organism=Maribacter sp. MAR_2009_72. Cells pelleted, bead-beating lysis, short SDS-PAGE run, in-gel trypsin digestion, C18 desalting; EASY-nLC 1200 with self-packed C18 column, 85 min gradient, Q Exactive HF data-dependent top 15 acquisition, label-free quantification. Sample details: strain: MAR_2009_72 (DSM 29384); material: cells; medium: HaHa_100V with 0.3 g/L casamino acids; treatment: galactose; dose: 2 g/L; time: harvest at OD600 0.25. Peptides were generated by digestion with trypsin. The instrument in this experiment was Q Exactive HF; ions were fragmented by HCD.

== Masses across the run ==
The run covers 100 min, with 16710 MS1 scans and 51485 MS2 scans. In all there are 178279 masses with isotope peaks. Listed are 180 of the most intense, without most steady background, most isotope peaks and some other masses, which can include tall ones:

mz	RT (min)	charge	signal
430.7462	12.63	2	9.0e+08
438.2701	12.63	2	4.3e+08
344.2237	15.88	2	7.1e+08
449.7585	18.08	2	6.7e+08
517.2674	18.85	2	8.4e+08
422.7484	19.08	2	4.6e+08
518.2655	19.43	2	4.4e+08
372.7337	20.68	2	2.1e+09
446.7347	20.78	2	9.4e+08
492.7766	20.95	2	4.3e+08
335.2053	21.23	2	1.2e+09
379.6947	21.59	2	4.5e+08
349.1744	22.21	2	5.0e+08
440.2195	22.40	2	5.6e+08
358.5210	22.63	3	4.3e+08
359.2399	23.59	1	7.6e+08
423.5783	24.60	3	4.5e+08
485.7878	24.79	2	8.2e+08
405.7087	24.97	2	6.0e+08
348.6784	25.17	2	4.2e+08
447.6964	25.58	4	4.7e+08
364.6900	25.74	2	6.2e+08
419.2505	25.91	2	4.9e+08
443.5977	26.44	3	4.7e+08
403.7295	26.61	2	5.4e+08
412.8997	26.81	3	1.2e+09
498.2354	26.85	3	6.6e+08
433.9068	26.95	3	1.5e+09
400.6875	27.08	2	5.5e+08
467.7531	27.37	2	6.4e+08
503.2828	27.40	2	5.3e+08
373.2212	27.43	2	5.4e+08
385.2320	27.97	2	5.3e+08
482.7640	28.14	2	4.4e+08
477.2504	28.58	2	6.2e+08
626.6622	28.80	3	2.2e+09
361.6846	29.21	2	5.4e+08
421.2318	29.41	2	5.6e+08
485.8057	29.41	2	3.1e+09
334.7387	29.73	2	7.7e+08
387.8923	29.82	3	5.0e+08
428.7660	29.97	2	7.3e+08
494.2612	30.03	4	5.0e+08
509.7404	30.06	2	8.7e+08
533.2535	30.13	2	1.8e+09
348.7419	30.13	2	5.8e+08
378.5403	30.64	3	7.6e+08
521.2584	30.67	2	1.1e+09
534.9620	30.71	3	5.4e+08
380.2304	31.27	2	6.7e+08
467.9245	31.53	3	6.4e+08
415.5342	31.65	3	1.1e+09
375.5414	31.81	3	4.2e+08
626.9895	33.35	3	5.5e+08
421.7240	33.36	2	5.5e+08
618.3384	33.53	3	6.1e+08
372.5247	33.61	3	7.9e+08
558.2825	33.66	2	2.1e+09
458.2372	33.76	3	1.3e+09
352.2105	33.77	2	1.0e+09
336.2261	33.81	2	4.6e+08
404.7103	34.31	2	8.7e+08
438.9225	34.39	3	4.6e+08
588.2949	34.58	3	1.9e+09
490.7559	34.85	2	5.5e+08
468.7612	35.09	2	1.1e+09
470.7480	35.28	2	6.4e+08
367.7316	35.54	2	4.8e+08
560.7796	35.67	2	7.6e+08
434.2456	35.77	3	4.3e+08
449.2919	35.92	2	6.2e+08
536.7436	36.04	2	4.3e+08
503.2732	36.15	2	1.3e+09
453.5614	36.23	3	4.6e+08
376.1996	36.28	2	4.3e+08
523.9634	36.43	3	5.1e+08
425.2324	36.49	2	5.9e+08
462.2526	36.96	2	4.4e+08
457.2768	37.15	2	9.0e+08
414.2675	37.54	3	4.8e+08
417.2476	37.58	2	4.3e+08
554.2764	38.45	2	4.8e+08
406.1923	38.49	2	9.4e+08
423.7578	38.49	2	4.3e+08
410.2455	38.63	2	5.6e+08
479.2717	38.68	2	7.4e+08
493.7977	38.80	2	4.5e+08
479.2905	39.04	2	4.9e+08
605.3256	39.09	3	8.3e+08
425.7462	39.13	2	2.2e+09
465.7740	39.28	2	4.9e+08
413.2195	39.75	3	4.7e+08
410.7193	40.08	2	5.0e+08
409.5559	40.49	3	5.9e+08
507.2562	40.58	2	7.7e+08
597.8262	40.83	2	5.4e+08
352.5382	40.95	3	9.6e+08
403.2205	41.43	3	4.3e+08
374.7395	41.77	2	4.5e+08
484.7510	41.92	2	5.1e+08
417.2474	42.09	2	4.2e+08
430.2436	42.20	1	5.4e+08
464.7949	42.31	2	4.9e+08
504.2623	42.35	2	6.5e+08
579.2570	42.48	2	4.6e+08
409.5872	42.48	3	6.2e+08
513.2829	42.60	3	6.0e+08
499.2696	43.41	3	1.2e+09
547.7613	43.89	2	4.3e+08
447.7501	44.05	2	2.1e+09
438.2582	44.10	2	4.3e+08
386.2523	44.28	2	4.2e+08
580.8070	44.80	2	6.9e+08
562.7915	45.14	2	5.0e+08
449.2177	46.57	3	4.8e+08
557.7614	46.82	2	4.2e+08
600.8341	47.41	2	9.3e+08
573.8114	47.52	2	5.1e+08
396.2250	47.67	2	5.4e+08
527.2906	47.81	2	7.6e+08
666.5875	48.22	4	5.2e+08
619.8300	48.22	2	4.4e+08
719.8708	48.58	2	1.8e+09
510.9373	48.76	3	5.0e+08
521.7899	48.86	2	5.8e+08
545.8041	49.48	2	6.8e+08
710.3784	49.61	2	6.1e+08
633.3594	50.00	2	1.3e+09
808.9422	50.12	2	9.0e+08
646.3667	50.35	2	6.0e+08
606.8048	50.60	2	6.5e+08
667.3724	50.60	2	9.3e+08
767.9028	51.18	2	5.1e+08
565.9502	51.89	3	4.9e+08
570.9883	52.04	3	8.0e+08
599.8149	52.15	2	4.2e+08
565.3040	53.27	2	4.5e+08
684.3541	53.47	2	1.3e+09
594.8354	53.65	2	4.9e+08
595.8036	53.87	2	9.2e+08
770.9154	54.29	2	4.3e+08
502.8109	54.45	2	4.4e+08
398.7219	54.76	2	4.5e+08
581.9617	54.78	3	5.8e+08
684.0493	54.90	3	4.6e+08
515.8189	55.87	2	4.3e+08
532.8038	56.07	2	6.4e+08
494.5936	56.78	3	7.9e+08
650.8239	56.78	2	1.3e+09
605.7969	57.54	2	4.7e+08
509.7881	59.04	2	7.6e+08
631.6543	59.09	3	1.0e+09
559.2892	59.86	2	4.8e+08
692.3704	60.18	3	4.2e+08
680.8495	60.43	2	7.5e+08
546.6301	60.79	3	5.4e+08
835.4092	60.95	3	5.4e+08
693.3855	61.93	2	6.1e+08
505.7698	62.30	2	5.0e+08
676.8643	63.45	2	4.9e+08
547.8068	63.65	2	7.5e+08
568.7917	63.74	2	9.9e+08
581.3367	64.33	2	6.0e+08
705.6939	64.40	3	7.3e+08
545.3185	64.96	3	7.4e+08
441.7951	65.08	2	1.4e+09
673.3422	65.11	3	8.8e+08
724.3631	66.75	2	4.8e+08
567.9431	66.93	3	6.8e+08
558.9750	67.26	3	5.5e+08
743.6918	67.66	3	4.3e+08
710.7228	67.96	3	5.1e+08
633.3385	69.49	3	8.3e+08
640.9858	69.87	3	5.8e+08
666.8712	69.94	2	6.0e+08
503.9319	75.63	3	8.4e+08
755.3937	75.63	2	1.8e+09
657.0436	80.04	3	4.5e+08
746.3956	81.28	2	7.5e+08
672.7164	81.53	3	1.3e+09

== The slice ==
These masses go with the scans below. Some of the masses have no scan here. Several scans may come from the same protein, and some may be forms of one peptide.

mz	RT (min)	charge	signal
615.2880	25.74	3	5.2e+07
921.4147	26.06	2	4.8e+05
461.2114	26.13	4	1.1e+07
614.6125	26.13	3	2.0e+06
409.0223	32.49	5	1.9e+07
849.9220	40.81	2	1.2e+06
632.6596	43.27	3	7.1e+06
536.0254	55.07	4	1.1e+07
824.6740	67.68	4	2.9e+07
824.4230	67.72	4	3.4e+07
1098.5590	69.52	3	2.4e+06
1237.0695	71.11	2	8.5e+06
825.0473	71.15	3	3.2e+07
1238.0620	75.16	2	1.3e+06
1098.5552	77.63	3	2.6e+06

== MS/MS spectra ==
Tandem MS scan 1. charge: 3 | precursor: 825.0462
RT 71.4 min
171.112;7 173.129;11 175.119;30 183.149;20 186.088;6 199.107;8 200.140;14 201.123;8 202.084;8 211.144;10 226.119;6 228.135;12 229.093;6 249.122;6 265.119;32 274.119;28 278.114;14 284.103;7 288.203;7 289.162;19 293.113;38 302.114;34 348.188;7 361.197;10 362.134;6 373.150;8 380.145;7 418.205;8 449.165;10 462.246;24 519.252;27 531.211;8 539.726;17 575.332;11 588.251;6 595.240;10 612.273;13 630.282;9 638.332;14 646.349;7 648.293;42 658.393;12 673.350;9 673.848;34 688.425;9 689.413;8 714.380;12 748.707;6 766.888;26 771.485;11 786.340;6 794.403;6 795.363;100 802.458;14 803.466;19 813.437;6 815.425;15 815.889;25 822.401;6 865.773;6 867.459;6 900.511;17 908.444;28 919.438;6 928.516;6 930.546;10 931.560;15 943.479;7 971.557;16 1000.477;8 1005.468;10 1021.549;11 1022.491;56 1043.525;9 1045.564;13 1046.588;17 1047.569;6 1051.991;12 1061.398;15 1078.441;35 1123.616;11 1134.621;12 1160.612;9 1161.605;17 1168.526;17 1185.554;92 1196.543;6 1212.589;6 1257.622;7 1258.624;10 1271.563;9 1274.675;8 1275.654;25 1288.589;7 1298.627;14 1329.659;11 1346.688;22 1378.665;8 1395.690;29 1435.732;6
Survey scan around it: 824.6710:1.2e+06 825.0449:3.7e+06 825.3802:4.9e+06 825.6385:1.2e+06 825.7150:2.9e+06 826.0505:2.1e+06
Fragment assignments: 795.363 y6 | 1185.554 y9 | 1022.491 y8 | 648.293 y5 | 293.113 b2 | 1078.441 b10 | 265.119 a2 | 175.119 y1 | 1395.690 y11 | 908.444 y7 | 519.252 y4 | 183.149 int(PI-CO) | 289.162 y2 | 1168.526 y9-NH3 | 200.140 int(NL-CO) | 278.114 int(YN) | 1298.627 y10 | 612.273 int(PTANNN) | 228.135 int(NL) | 1005.468 y8-NH3 | 449.165 b4-H2O | 211.144 int(PI) | 630.282 y5-H2O | 1271.563 b12-NH3 | 199.107 int(PT) | 418.205 y3 | 1378.665 y11-NH3 | 1288.589 b12 | 171.112 int(PT-CO) | 380.145 b3 | 362.134 b3-H2O | 229.093 int(NN) | 186.088 int(AN)
Top hit: YESSPTANNNPIYNLFETENR
Conf.: 99%

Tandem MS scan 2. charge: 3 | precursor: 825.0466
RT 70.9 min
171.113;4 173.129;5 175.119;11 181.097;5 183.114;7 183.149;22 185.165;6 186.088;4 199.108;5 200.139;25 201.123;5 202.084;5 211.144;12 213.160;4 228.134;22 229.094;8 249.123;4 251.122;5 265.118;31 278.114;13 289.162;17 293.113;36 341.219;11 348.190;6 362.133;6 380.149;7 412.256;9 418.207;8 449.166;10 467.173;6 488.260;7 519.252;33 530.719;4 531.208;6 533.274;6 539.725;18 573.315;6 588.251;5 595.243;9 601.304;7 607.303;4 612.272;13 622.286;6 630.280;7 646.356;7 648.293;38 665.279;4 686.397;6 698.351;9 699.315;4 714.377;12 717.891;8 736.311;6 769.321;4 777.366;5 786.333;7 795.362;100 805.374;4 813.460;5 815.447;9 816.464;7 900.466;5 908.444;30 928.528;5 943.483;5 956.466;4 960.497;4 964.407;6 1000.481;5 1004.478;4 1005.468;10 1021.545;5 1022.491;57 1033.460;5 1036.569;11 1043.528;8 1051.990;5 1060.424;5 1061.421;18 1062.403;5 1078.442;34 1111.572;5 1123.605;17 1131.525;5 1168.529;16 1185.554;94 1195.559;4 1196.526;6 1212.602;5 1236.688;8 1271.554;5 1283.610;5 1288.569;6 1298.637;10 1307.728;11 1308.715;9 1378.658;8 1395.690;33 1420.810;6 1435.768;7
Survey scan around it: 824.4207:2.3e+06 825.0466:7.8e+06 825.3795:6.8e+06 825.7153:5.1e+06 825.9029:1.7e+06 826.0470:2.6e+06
Same precursor as scan 1. Shared peaks include scan 1's y4, y5, y6, y7, y8, y9, y10 and y11.
Fragment assignments: 795.362 y6 | 1185.554 y9 | 1022.491 y8 | 648.293 y5 | 293.113 b2 | 1078.442 b10 | 1395.690 y11 | 519.252 y4 | 265.118 a2 | 908.444 y7 | 200.139 int(NL-CO) | 183.149 int(PI-CO) | 228.134 int(NL) | 1061.421 b10-NH3 | 289.162 y2 | 1168.529 y9-NH3 | 612.272 int(PTANNN) | 278.114 int(YN) | 211.144 int(PI) | 175.119 y1 | 449.166 b4-H2O | 1298.637 y10 | 1005.468 y8-NH3 | 698.351 y11^2 | 1378.658 y11-NH3 | 229.094 int(NN) | 418.207 y3 | 380.149 b3 | 630.280 y5-H2O | 1288.569 b12 | 736.311 b7 | 964.407 b9 | 362.133 b3-H2O | 467.173 b4 | 1271.554 b12-NH3 | 1060.424 b10-H2O | 199.108 int(PT) | 251.122 y4-H2O^2 | 181.097 int(PT-H2O) | 186.088 int(AN) | 665.279 b6 | 1004.478 y8-H2O | 171.113 int(PT-CO)
Top hit: YESSPTANNNPIYNLFETENR
Conf.: 99%

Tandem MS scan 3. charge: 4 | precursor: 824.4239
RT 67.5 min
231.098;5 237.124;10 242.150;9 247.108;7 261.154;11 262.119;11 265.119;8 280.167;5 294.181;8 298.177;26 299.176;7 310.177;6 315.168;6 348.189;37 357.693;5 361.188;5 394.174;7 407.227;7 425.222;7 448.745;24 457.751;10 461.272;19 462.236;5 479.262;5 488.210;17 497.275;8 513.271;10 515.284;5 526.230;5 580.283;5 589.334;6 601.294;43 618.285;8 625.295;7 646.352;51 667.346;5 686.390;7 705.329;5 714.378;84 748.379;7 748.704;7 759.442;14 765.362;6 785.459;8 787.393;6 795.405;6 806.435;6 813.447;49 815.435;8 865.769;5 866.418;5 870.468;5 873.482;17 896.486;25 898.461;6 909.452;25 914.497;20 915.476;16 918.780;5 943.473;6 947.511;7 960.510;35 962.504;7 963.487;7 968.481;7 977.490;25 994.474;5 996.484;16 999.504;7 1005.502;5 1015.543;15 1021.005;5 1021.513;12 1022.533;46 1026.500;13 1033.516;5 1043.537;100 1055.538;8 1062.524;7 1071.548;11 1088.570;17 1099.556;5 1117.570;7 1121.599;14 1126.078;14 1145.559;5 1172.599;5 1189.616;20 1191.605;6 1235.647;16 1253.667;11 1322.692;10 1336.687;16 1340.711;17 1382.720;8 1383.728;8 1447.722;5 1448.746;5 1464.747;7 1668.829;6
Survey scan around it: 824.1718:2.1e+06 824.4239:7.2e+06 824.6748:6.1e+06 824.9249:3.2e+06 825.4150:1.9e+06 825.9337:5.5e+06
Fragment assignments: 1043.537 b9 | 714.378 b6 | 646.352 y6 | 813.447 b7 | 601.294 b5 | 348.189 y3 | 960.510 y9 | 298.177 int(PLS) | 896.486 b8-H2O | 977.490 y18^2 | 448.745 b8-H2O^2 | 914.497 b8 | 1189.616 y11 | 461.272 y4 | 873.482 y8 | 488.210 b4 | 1340.711 b12 | 1088.570 y10 | 915.476 b17^2 | 1336.687 y12 | 1015.543 a9 | 1126.078 y21^2 | 759.442 y7 | 1021.513 y19^2+i | 1253.667 b11 | 261.154 y2 | 1071.548 y10-NH3 | 513.271 b9-H2O^2 | 457.751 b8^2 | 1322.692 b12-H2O | 242.150 int(QI) | 618.285 int(PSTGFQ) | 968.481 y18-H2O^2 | 1464.747 y13 | 1117.570 y21-NH3^2 | 407.227 b7^2 | 589.334 y5 | 1668.829 y15 | 315.168 y6-NH3^2 | 1172.599 y11-NH3 | 1021.005 y19^2 | 357.693 b6^2 | 280.167 int(PLS-H2O) | 1447.722 y13-NH3 | 231.098 int(TE)
Top hit: RTDDLIVTEPLSPSTGFQFTQSNIGQISNK as its M+1 isotope
Conf.: 99%

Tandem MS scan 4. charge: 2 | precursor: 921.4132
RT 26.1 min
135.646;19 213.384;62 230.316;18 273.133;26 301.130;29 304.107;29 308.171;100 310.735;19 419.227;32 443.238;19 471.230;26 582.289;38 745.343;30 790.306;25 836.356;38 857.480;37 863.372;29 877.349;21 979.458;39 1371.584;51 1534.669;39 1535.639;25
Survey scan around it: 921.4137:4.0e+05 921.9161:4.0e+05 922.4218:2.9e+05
Fragment assignments: 308.171 b3 | 1371.584 y11 | 979.458 y8 | 1534.669 y12 | 836.356 y13^2 | 582.289 y5 | 419.227 y4 | 745.343 y6 | 301.130 int(HY) | 863.372 b7 | 471.230 b4 | 273.133 int(HY-CO) | 443.238 a4
Top hit: VAHYYDNPHYYSGQK
Conf.: 99%

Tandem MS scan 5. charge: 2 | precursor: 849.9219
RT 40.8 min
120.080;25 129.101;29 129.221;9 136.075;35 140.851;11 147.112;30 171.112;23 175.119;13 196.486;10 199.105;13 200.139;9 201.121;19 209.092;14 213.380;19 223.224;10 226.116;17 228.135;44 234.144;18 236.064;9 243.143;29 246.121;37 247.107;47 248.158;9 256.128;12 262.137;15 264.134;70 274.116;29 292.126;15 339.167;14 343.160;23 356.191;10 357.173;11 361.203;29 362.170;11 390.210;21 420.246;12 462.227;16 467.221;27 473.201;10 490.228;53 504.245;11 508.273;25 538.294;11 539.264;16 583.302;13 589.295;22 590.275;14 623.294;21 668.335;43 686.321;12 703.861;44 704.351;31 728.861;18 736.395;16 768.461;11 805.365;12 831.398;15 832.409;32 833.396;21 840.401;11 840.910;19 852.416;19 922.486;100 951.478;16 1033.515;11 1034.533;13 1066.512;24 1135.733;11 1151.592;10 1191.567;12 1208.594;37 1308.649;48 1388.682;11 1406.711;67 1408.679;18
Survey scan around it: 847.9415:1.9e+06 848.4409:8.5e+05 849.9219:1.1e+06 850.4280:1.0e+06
Fragment assignments: 922.486 y8 | 264.134 a2 | 1406.711 y13 | 490.228 b4 | 703.861 y13^2 | 1208.594 y11 | 136.075 Imm-Y | 147.112 y1 | 274.116 b2-H2O | 129.101 y1-H2O | 840.910 prec-NH3^2 | 234.144 y2 | 292.126 b2 | 583.302 y5 | 420.246 y4 | 256.128 int(PTG) | 1191.567 y11-NH3 | 1388.682 y13-H2O | 1033.515 y9-NH3 | 362.170 int(YPT) | 357.173 int(PTGT) | 473.201 b4-NH3 | 1151.592 y10
Top hit: QYPTGTQPELYSVSK as its M+1 isotope
Conf.: 99%

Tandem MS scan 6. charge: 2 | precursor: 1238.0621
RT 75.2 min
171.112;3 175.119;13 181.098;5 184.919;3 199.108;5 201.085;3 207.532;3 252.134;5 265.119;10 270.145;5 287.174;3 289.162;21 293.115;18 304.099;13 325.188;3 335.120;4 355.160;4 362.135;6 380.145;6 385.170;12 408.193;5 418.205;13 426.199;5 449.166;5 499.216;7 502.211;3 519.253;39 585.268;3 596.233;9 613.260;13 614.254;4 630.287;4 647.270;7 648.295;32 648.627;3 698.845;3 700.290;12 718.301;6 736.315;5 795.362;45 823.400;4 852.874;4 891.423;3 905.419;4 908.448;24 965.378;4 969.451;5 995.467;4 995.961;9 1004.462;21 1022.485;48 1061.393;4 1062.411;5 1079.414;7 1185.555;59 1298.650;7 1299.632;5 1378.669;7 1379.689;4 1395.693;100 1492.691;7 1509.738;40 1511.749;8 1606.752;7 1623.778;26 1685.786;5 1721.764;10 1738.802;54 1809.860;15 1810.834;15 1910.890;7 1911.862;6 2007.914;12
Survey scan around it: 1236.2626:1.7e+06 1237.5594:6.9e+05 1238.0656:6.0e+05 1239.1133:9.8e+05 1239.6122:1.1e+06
Fragment assignments: 1395.693 y11 | 1185.555 y9 | 1738.802 y14 | 1022.485 y8 | 795.362 y6 | 1509.738 y12 | 519.253 y4 | 648.295 y5 | 1623.778 y13 | 908.448 y7 | 289.162 y2 | 293.115 b2 | 1809.860 y15 | 613.260 int(PTAN[Deamidated]NN) | 175.119 y1 | 418.205 y3 | 385.170 int(PTAN[Deamidated]) | 265.119 a2 | 1721.764 y14-NH3 | 995.961 y17-NH3^2 | 1298.650 y10 | 499.216 int(PTAN[Deamidated]N) | 1910.890 y16 | 1378.669 y11-NH3 | 1606.752 y13-NH3 | 647.270 b6-H2O | 362.135 b3-H2O | 718.301 b7-H2O | 380.145 b3 | 270.145 int(PTA) | 252.134 int(PTA-H2O) | 449.166 b4-H2O | 199.108 int(PT) | 736.315 b7 | 1062.411 b10-NH3 | 181.098 int(PT-H2O) | 995.467 y17-H2O^2 | 905.419 y15^2 | 630.287 y5-H2O | 965.378 b9 | 325.188 int(NPI) | 891.423 y7-NH3 | 171.112 int(PT-CO)
Top hit: YESSPTAN[Deamidated]NNPIYNLFETENR as its M+1 isotope
Conf.: 90%

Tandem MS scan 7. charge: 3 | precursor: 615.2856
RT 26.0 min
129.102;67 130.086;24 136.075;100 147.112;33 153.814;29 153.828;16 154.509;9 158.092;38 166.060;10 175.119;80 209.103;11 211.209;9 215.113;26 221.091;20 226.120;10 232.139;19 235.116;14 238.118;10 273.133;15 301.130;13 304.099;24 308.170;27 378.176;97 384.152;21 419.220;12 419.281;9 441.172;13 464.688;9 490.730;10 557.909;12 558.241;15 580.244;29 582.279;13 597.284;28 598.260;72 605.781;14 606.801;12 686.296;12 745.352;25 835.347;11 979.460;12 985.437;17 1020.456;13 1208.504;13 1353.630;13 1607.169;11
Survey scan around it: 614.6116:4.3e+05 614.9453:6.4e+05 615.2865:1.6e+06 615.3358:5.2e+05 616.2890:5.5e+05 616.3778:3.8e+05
Fragment assignments: 136.075 Imm-Y | 129.102 y1-H2O | 147.112 y1 | 308.170 b3 | 745.352 y6 | 130.086 y1-NH3 | 558.241 y13^3+i | 582.279 y5 | 1208.504 y10 | 419.220 y4 | 979.460 y8 | 557.909 y13^3 | 686.296 y11^2
Top hit: VAHYYDNPHYYSGQK as its M+2 isotope
Conf.: 99%

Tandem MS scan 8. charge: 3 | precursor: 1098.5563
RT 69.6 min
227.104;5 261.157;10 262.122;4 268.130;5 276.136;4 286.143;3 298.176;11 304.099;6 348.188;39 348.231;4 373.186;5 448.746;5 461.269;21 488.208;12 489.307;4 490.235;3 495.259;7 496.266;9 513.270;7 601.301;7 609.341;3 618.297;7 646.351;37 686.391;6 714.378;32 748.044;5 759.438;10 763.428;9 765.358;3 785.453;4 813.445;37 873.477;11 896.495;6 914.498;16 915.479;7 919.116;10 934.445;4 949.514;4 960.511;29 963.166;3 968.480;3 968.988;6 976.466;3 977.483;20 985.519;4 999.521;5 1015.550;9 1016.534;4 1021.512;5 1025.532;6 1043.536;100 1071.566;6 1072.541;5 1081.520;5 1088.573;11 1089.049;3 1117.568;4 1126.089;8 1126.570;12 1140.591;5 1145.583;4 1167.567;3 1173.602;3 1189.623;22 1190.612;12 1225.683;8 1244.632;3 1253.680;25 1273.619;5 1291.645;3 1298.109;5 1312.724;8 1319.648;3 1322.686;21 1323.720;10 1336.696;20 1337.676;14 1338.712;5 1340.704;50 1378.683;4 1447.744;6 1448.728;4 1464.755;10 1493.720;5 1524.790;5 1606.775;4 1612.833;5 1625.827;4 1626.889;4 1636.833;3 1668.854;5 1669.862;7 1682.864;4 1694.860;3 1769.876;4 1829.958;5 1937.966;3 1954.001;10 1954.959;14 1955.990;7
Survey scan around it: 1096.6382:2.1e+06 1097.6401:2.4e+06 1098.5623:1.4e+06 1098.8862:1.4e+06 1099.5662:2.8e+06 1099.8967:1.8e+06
Fragment assignments: 1043.536 b9 | 1340.704 b12 | 348.188 y3 | 813.445 b7 | 646.351 y6 | 714.378 b6 | 960.511 y9 | 1253.680 b11 | 1189.623 y11 | 461.269 y4 | 1322.686 b12-H2O | 1336.696 y12 | 977.483 y18^2 | 914.498 b8 | 1190.612 y22^2 | 488.208 b4 | 298.176 int(PLS) | 1088.573 y10 | 873.477 y8 | 1954.001 y18 | 261.157 y2 | 759.438 y7 | 1464.755 y13 | 1015.550 a9 | 1126.089 y21^2 | 1225.683 a11 | 915.479 b17^2 | 601.301 b5 | 513.270 b9-H2O^2 | 1669.862 y15+i | 1025.532 b9-H2O | 896.495 b8-H2O | 1447.744 y13-NH3 | 968.988 y18-NH3^2 | 227.104 int(EP) | 268.130 int(PST-H2O) | 1829.958 b17 | 448.746 b8-H2O^2 | 1524.790 b14 | 1668.854 y15 | 373.186 b3 | 1140.591 b10 | 1769.876 y16 | 276.136 int(FQ) | 1682.864 b16 | 1117.568 y21-NH3^2 | 1625.827 b15 | 785.453 a7 | 968.480 y18-H2O^2 | 286.143 int(PST) | 1167.567 b21^2 | 490.235 int(PSTGF) | 1319.648 y12-NH3
Top hit: RTDDLIVTEPLSPSTGFQFTQSNIGQISNK
Conf.: 99%

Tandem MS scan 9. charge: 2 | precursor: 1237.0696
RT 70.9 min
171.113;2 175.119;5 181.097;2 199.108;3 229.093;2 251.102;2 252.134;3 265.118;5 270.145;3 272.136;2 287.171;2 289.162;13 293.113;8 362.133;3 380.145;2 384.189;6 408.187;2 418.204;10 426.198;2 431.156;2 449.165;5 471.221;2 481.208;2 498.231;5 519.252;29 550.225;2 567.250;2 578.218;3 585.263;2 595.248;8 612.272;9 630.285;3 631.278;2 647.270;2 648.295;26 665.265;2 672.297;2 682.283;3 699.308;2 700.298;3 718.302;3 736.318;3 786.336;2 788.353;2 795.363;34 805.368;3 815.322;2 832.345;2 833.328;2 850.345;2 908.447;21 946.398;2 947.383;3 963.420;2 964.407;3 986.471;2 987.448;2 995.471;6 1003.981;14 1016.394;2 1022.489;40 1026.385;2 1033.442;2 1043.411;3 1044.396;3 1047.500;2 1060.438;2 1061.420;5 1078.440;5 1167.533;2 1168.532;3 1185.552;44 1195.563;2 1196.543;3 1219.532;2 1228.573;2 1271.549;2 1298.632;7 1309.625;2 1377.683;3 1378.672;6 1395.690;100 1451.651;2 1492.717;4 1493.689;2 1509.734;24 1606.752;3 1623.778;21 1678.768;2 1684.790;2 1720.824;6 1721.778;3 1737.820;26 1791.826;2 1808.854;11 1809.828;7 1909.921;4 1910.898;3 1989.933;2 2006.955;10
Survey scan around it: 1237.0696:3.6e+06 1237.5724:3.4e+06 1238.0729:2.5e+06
Same neutral mass as scan 2, in a different charge state and at about the same time. Recurring here: that scan's y4, y5, y6, y7, y8, y9, y10 and y11.
Fragment assignments: 1395.690 y11 | 1185.552 y9 | 1022.489 y8 | 795.363 y6 | 519.252 y4 | 648.295 y5 | 1737.820 y14 | 1509.734 y12 | 908.447 y7 | 1623.778 y13 | 1003.981 y17^2 | 289.162 y2 | 1808.854 y15 | 2006.955 y17 | 418.204 y3 | 612.272 int(PTANNN) | 293.113 b2 | 1298.632 y10 | 1378.672 y11-NH3 | 384.189 int(PTAN) | 995.471 y17-NH3^2 | 1061.420 b10-NH3 | 175.119 y1 | 1078.440 b10 | 498.231 int(PTANN) | 265.118 a2 | 449.165 b4-H2O | 1492.717 y12-NH3 | 630.285 y5-H2O | 199.108 int(PT) | 718.302 b7-H2O | 1168.532 y9-NH3 | 362.133 b3-H2O | 270.145 int(PTA) | 947.383 b9-NH3 | 1606.752 y13-NH3 | 736.318 b7 | 964.407 b9 | 1377.683 y11-H2O | 252.134 int(PTA-H2O) | 1271.549 b12-NH3 | 1047.500 y18^2 | 181.097 int(PT-H2O) | 1791.826 y15-NH3 | 380.145 b3 | 647.270 b6-H2O | 1678.768 b15 | 171.113 int(PT-CO) | 272.136 y2-NH3 | 946.398 b9-H2O | 1060.438 b10-H2O | 1451.651 b13 | 833.328 b8-NH3 | 229.093 int(NN) | 1167.533 y9-H2O | 1989.933 y17-NH3 | 832.345 b8-H2O
Top hit: YESSPTANNNPIYNLFETENR
Conf.: 99%

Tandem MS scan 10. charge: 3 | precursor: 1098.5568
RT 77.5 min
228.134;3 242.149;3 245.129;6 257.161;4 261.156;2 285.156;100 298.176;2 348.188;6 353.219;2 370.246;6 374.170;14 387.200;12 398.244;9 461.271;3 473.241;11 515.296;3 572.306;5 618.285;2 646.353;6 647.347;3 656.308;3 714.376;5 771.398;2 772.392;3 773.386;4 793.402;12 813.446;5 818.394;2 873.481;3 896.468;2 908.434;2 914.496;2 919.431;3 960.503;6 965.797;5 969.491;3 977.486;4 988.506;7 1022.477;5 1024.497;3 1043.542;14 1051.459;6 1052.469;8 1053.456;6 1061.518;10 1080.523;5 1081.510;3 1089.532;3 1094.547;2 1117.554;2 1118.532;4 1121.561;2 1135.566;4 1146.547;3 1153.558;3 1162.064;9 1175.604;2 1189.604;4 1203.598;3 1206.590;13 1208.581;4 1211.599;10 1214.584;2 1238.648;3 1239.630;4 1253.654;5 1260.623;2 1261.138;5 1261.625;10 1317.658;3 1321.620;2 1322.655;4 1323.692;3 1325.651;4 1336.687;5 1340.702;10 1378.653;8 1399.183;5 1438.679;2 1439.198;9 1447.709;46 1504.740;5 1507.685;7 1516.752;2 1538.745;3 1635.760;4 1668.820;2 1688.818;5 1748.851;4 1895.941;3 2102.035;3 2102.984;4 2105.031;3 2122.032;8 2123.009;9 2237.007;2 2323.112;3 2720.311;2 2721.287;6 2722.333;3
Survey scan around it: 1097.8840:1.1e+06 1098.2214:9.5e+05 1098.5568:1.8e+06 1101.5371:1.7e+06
Same precursor as scan 8, but 8 min later. Recurring here: that scan's y4, y6, y8, y9, y11, y12, y15 and y18^2.
Fragment assignments: 285.156 int(NIG) | 1447.709 y13-NH3 | 1043.542 b9 | 1340.702 b12 | 646.353 y6 | 960.503 y9 | 348.188 y3 | 813.446 b7 | 572.306 y5-NH3 | 1336.687 y12 | 1253.654 b11 | 714.376 b6 | 1189.604 y11 | 977.486 y18^2 | 1323.692 b12-NH3 | 873.481 y8 | 2105.031 b19 | 461.271 y4 | 896.468 b8-H2O | 914.496 b8 | 261.156 y2 | 1117.554 y21-NH3^2 | 298.176 int(PLS) | 1668.820 y15 | 618.285 int(PSTGFQ) | 1094.547 b20-H2O^2
Top hit: RTDDLIVTEPLSPSTGFQFTQSNIGQISNK
Conf.: 99%

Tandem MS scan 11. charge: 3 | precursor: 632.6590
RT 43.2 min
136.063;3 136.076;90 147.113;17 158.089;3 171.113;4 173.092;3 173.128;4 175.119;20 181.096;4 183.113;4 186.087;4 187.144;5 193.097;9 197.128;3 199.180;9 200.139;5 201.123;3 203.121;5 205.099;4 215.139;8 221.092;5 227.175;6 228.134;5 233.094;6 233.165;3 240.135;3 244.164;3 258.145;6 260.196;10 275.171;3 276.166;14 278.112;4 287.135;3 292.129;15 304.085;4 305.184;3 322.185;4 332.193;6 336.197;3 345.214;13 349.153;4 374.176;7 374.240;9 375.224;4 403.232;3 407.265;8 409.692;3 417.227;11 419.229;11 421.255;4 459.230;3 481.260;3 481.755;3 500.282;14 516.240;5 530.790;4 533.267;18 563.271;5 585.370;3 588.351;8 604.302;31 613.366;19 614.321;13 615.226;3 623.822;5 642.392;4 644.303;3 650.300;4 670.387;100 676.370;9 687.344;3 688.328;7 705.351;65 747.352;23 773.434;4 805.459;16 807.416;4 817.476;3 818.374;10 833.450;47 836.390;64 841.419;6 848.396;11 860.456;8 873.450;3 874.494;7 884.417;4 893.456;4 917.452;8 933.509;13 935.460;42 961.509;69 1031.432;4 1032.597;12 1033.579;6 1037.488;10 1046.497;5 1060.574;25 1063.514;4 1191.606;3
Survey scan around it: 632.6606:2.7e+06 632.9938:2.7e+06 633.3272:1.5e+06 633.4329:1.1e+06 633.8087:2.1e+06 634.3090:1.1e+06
Fragment assignments: 670.387 b6 | 136.076 Imm-Y | 961.509 b8 | 705.351 y7 | 836.390 y8 | 833.450 b7 | 935.460 y9 | 604.302 y6 | 1060.574 b9 | 613.366 b5 | 533.267 y5 | 147.113 y1 | 805.459 a7 | 292.129 int(YQ) | 500.282 b4 | 933.509 a8 | 419.229 y4 | 417.227 b7^2 | 818.374 y8-H2O | 193.097 int(GY-CO) | 917.452 y9-H2O | 215.139 int(LT) | 688.328 y7-NH3 | 332.193 y3 | 258.145 y2-NH3 | 233.094 int(MT) | 1046.497 y10-NH3 | 516.240 y5-NH3 | 200.139 int(QV-CO) | 228.134 int(QV) | 187.144 int(LT-CO) | 221.092 int(GY) | 171.113 int(LG) | 530.790 b9^2 | 642.392 a6 | 349.153 int(GYQ) | 205.099 int(MT-CO) | 1063.514 y10 | 186.087 int(AN) | 459.230 y9-H2O^2 | 687.344 y7-H2O | 158.089 y3-NH3^2 | 287.135 int(TAN) | 585.370 a5 | 173.092 int(TA) | 409.692 y8-H2O^2 | 275.171 y2 | 197.128 int(LT-H2O) | 1191.606 b10 | 481.260 b8^2
Top hit: RLTELGYQVMTANSGQK
Conf.: 99%

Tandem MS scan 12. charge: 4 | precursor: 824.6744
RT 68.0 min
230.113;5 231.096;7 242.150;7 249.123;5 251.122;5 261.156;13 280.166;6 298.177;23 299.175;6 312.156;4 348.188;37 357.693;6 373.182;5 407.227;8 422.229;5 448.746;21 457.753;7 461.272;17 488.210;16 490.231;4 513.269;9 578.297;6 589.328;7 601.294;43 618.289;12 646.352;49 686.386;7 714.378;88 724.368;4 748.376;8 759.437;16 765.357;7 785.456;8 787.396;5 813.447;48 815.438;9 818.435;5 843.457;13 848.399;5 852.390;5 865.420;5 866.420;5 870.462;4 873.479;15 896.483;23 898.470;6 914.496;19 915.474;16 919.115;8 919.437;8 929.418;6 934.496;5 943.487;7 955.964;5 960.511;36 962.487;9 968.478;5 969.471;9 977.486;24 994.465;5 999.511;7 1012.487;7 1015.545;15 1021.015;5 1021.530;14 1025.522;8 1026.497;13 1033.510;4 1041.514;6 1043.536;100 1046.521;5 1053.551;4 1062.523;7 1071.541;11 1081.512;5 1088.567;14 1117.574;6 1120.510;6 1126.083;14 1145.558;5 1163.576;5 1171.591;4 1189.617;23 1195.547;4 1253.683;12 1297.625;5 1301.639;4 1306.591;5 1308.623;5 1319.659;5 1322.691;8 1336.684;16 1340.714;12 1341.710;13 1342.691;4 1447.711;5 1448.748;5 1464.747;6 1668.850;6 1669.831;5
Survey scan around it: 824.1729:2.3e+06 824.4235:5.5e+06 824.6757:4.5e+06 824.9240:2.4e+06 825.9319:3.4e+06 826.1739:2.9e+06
Fragment assignments: 1043.536 b9 | 714.378 b6 | 646.352 y6 | 813.447 b7 | 601.294 b5 | 348.188 y3 | 960.511 y9 | 977.486 y18^2 | 298.177 int(PLS) | 896.483 b8-H2O | 1189.617 y11 | 448.746 b8-H2O^2 | 914.496 b8 | 461.272 y4 | 759.437 y7 | 1336.684 y12 | 915.474 b17^2 | 488.210 b4 | 1015.545 a9 | 873.479 y8 | 1088.567 y10 | 1341.710 b12+i | 261.156 y2 | 1253.683 b11 | 1340.714 b12 | 618.289 int(PSTGFQ) | 1071.541 y10-NH3 | 513.269 b9-H2O^2 | 407.227 b7^2 | 785.456 a7 | 1025.522 b9-H2O | 1322.691 b12-H2O | 231.096 int(TE) | 457.753 b8^2 | 686.386 a6 | 589.328 y5 | 242.150 int(QI) | 943.487 y9-NH3 | 1012.487 y19-NH3^2 | 280.166 int(PLS-H2O) | 357.693 b6^2 | 1464.747 y13 | 249.123 int(FT) | 373.182 b3 | 230.113 int(TQ) | 968.478 y18-H2O^2 | 1447.711 y13-NH3 | 1319.659 y12-NH3 | 724.368 y13-NH3^2 | 490.231 int(PSTGF)
Top hit: RTDDLIVTEPLSPSTGFQFTQSNIGQISNK as its M+2 isotope
Conf.: 99%

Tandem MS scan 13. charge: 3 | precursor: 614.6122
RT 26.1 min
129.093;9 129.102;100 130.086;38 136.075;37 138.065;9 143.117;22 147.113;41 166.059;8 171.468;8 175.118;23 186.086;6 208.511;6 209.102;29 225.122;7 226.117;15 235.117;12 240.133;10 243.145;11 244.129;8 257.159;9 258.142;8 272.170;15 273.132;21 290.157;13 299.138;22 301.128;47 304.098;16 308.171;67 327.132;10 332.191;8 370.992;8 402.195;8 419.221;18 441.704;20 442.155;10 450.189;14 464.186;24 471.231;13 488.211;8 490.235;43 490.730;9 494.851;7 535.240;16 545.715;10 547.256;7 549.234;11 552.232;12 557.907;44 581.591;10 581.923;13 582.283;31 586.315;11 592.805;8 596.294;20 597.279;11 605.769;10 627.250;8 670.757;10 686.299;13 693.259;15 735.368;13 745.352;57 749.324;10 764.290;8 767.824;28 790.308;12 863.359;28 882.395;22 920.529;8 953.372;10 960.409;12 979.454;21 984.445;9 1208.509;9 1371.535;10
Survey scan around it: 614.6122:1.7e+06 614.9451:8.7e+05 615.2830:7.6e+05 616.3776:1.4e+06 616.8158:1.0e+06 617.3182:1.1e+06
Same neutral mass as scan 4, in a different charge state and at about the same time. Recurring here: scan 4's b3, b4, b7, y4, y5, y6 and y8.
Fragment assignments: 129.102 y1-H2O | 308.171 b3 | 745.352 y6 | 301.128 int(HY) | 557.907 y13^3 | 490.235 y8^2 | 147.113 y1 | 130.086 y1-NH3 | 136.075 Imm-Y | 582.283 y5 | 209.102 int(AH) | 767.824 y12^2 | 863.359 b7 | 464.186 int(HYY) | 882.395 y7 | 299.138 int(YY-CO) | 143.117 a2 | 979.454 y8 | 273.132 int(HY-CO) | 441.704 y7^2 | 419.221 y4 | 290.157 b3-H2O | 686.299 y11^2 | 471.231 b4 | 235.117 int(PH) | 960.409 b8 | 549.234 b9^2 | 749.324 b6 | 442.155 int(YYD) | 327.132 int(YY) | 257.159 y2-H2O | 1208.509 y10 | 402.195 y4-NH3 | 332.191 y3 | 258.142 y2-NH3 | 547.256 y9^2 | 186.086 int(GQ)
Top hit: VAHYYDNPHYYSGQK
Conf.: 99%

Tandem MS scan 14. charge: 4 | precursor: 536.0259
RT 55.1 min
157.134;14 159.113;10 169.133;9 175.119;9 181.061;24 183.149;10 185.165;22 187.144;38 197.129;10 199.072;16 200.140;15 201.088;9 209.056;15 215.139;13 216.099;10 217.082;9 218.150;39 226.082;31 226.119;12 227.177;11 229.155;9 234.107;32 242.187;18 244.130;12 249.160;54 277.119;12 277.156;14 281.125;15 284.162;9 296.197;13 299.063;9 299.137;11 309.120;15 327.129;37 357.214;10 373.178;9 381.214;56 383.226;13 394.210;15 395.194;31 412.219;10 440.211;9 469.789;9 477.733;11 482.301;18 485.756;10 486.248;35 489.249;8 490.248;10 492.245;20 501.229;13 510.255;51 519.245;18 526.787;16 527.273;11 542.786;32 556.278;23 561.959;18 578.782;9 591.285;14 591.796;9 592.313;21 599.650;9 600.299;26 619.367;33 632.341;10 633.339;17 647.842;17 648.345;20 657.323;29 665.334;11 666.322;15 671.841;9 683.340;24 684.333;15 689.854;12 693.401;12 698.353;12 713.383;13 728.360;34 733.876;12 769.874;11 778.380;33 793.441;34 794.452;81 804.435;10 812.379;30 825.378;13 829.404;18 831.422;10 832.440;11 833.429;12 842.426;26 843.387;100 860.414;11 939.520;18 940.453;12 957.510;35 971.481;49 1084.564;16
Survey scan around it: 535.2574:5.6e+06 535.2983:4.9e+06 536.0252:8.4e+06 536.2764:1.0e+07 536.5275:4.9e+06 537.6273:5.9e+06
Fragment assignments: 843.387 y7 | 381.214 y3 | 510.255 y4 | 971.481 y8 | 218.150 y2 | 187.144 int(TL-CO) | 327.129 b3-H2O | 486.248 y8^2 | 728.360 y6 | 778.380 y13^2 | 542.786 y9^2 | 226.082 b2-H2O | 812.379 b7-H2O | 657.323 y5 | 842.426 y14^2 | 683.340 b6-H2O | 592.313 y10^2 | 648.345 y11-NH3^2+i | 492.245 y4-H2O | 242.187 int(LK) | 561.959 y14^3 | 633.339 y16^3 | 647.842 y11-NH3^2 | 1084.564 y9 | 200.140 y2-H2O | 501.229 int(KDEQ) | 825.378 y7-H2O | 215.139 int(TL) | 244.130 int(KD) | 833.429 y14-H2O^2 | 698.353 b12-H2O^2 | 277.119 int(FE) | 733.876 b13-H2O^2 | 477.733 y8-NH3^2 | 769.874 y13-NH3^2 | 216.099 a2 | 357.214 int(LKD) | 197.129 int(TL-H2O) | 440.211 b4-H2O | 599.650 y15^3
Top hit: ENTLKDEQVLKDAFEYAK
Conf.: 99%

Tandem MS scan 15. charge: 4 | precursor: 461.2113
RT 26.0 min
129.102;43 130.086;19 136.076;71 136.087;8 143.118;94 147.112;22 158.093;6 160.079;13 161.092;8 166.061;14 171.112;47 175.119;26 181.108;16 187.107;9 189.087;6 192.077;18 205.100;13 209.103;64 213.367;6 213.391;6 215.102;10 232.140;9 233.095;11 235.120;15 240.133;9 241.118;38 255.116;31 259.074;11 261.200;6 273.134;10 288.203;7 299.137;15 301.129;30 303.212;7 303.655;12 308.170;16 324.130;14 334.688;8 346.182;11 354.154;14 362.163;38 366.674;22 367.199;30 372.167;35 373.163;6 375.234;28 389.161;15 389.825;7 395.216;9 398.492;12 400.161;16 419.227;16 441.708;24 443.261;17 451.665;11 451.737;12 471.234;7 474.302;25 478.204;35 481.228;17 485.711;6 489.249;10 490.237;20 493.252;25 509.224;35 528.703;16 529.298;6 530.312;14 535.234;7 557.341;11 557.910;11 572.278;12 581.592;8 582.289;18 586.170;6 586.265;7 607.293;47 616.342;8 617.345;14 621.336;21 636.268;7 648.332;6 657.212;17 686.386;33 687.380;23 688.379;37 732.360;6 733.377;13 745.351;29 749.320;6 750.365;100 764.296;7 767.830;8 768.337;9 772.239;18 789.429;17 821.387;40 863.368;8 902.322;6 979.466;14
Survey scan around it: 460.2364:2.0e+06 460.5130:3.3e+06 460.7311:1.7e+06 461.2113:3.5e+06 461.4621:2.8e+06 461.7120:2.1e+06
The same neutral mass as scan 13, in a different charge state and at about the same time. Shared peaks include that scan's y4, y5, y6, y7^2, y8, y8^2, y12^2 and y13^3.
Fragment assignments: 143.118 a2 | 136.076 Imm-Y | 171.112 b2 | 129.102 y1-H2O | 372.167 int(AHY) | 745.351 y6 | 441.708 y7^2 | 147.112 y1 | 490.237 y8^2 | 130.086 y1-NH3 | 582.289 y5 | 481.228 y8-H2O^2 | 308.170 b3 | 419.227 y4 | 979.466 y8 | 557.910 y13^3 | 768.337 y12^2+i | 767.830 y12^2 | 863.368 b7 | 581.592 y14^3 | 471.234 b4 | 749.320 b6
Top hit: VAHYYDNPHYYSGQK
Conf.: 99%

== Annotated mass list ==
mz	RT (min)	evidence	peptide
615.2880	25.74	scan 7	VAHYYDNPHYYSGQK as its M+2 isotope
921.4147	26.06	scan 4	VAHYYDNPHYYSGQK
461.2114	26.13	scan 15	VAHYYDNPHYYSGQK
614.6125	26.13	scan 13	VAHYYDNPHYYSGQK
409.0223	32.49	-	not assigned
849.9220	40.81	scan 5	QYPTGTQPELYSVSK as its M+1 isotope
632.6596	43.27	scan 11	RLTELGYQVMTANSGQK
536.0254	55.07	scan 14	ENTLKDEQVLKDAFEYAK
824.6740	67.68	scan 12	RTDDLIVTEPLSPSTGFQFTQSNIGQISNK as its M+2 isotope
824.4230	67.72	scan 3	RTDDLIVTEPLSPSTGFQFTQSNIGQISNK as its M+1 isotope
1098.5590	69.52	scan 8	RTDDLIVTEPLSPSTGFQFTQSNIGQISNK
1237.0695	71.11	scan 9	YESSPTANNNPIYNLFETENR
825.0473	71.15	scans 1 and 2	YESSPTANNNPIYNLFETENR
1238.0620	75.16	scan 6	YESSPTAN[Deamidated]NNPIYNLFETENR as its M+1 isotope
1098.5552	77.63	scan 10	RTDDLIVTEPLSPSTGFQFTQSNIGQISNK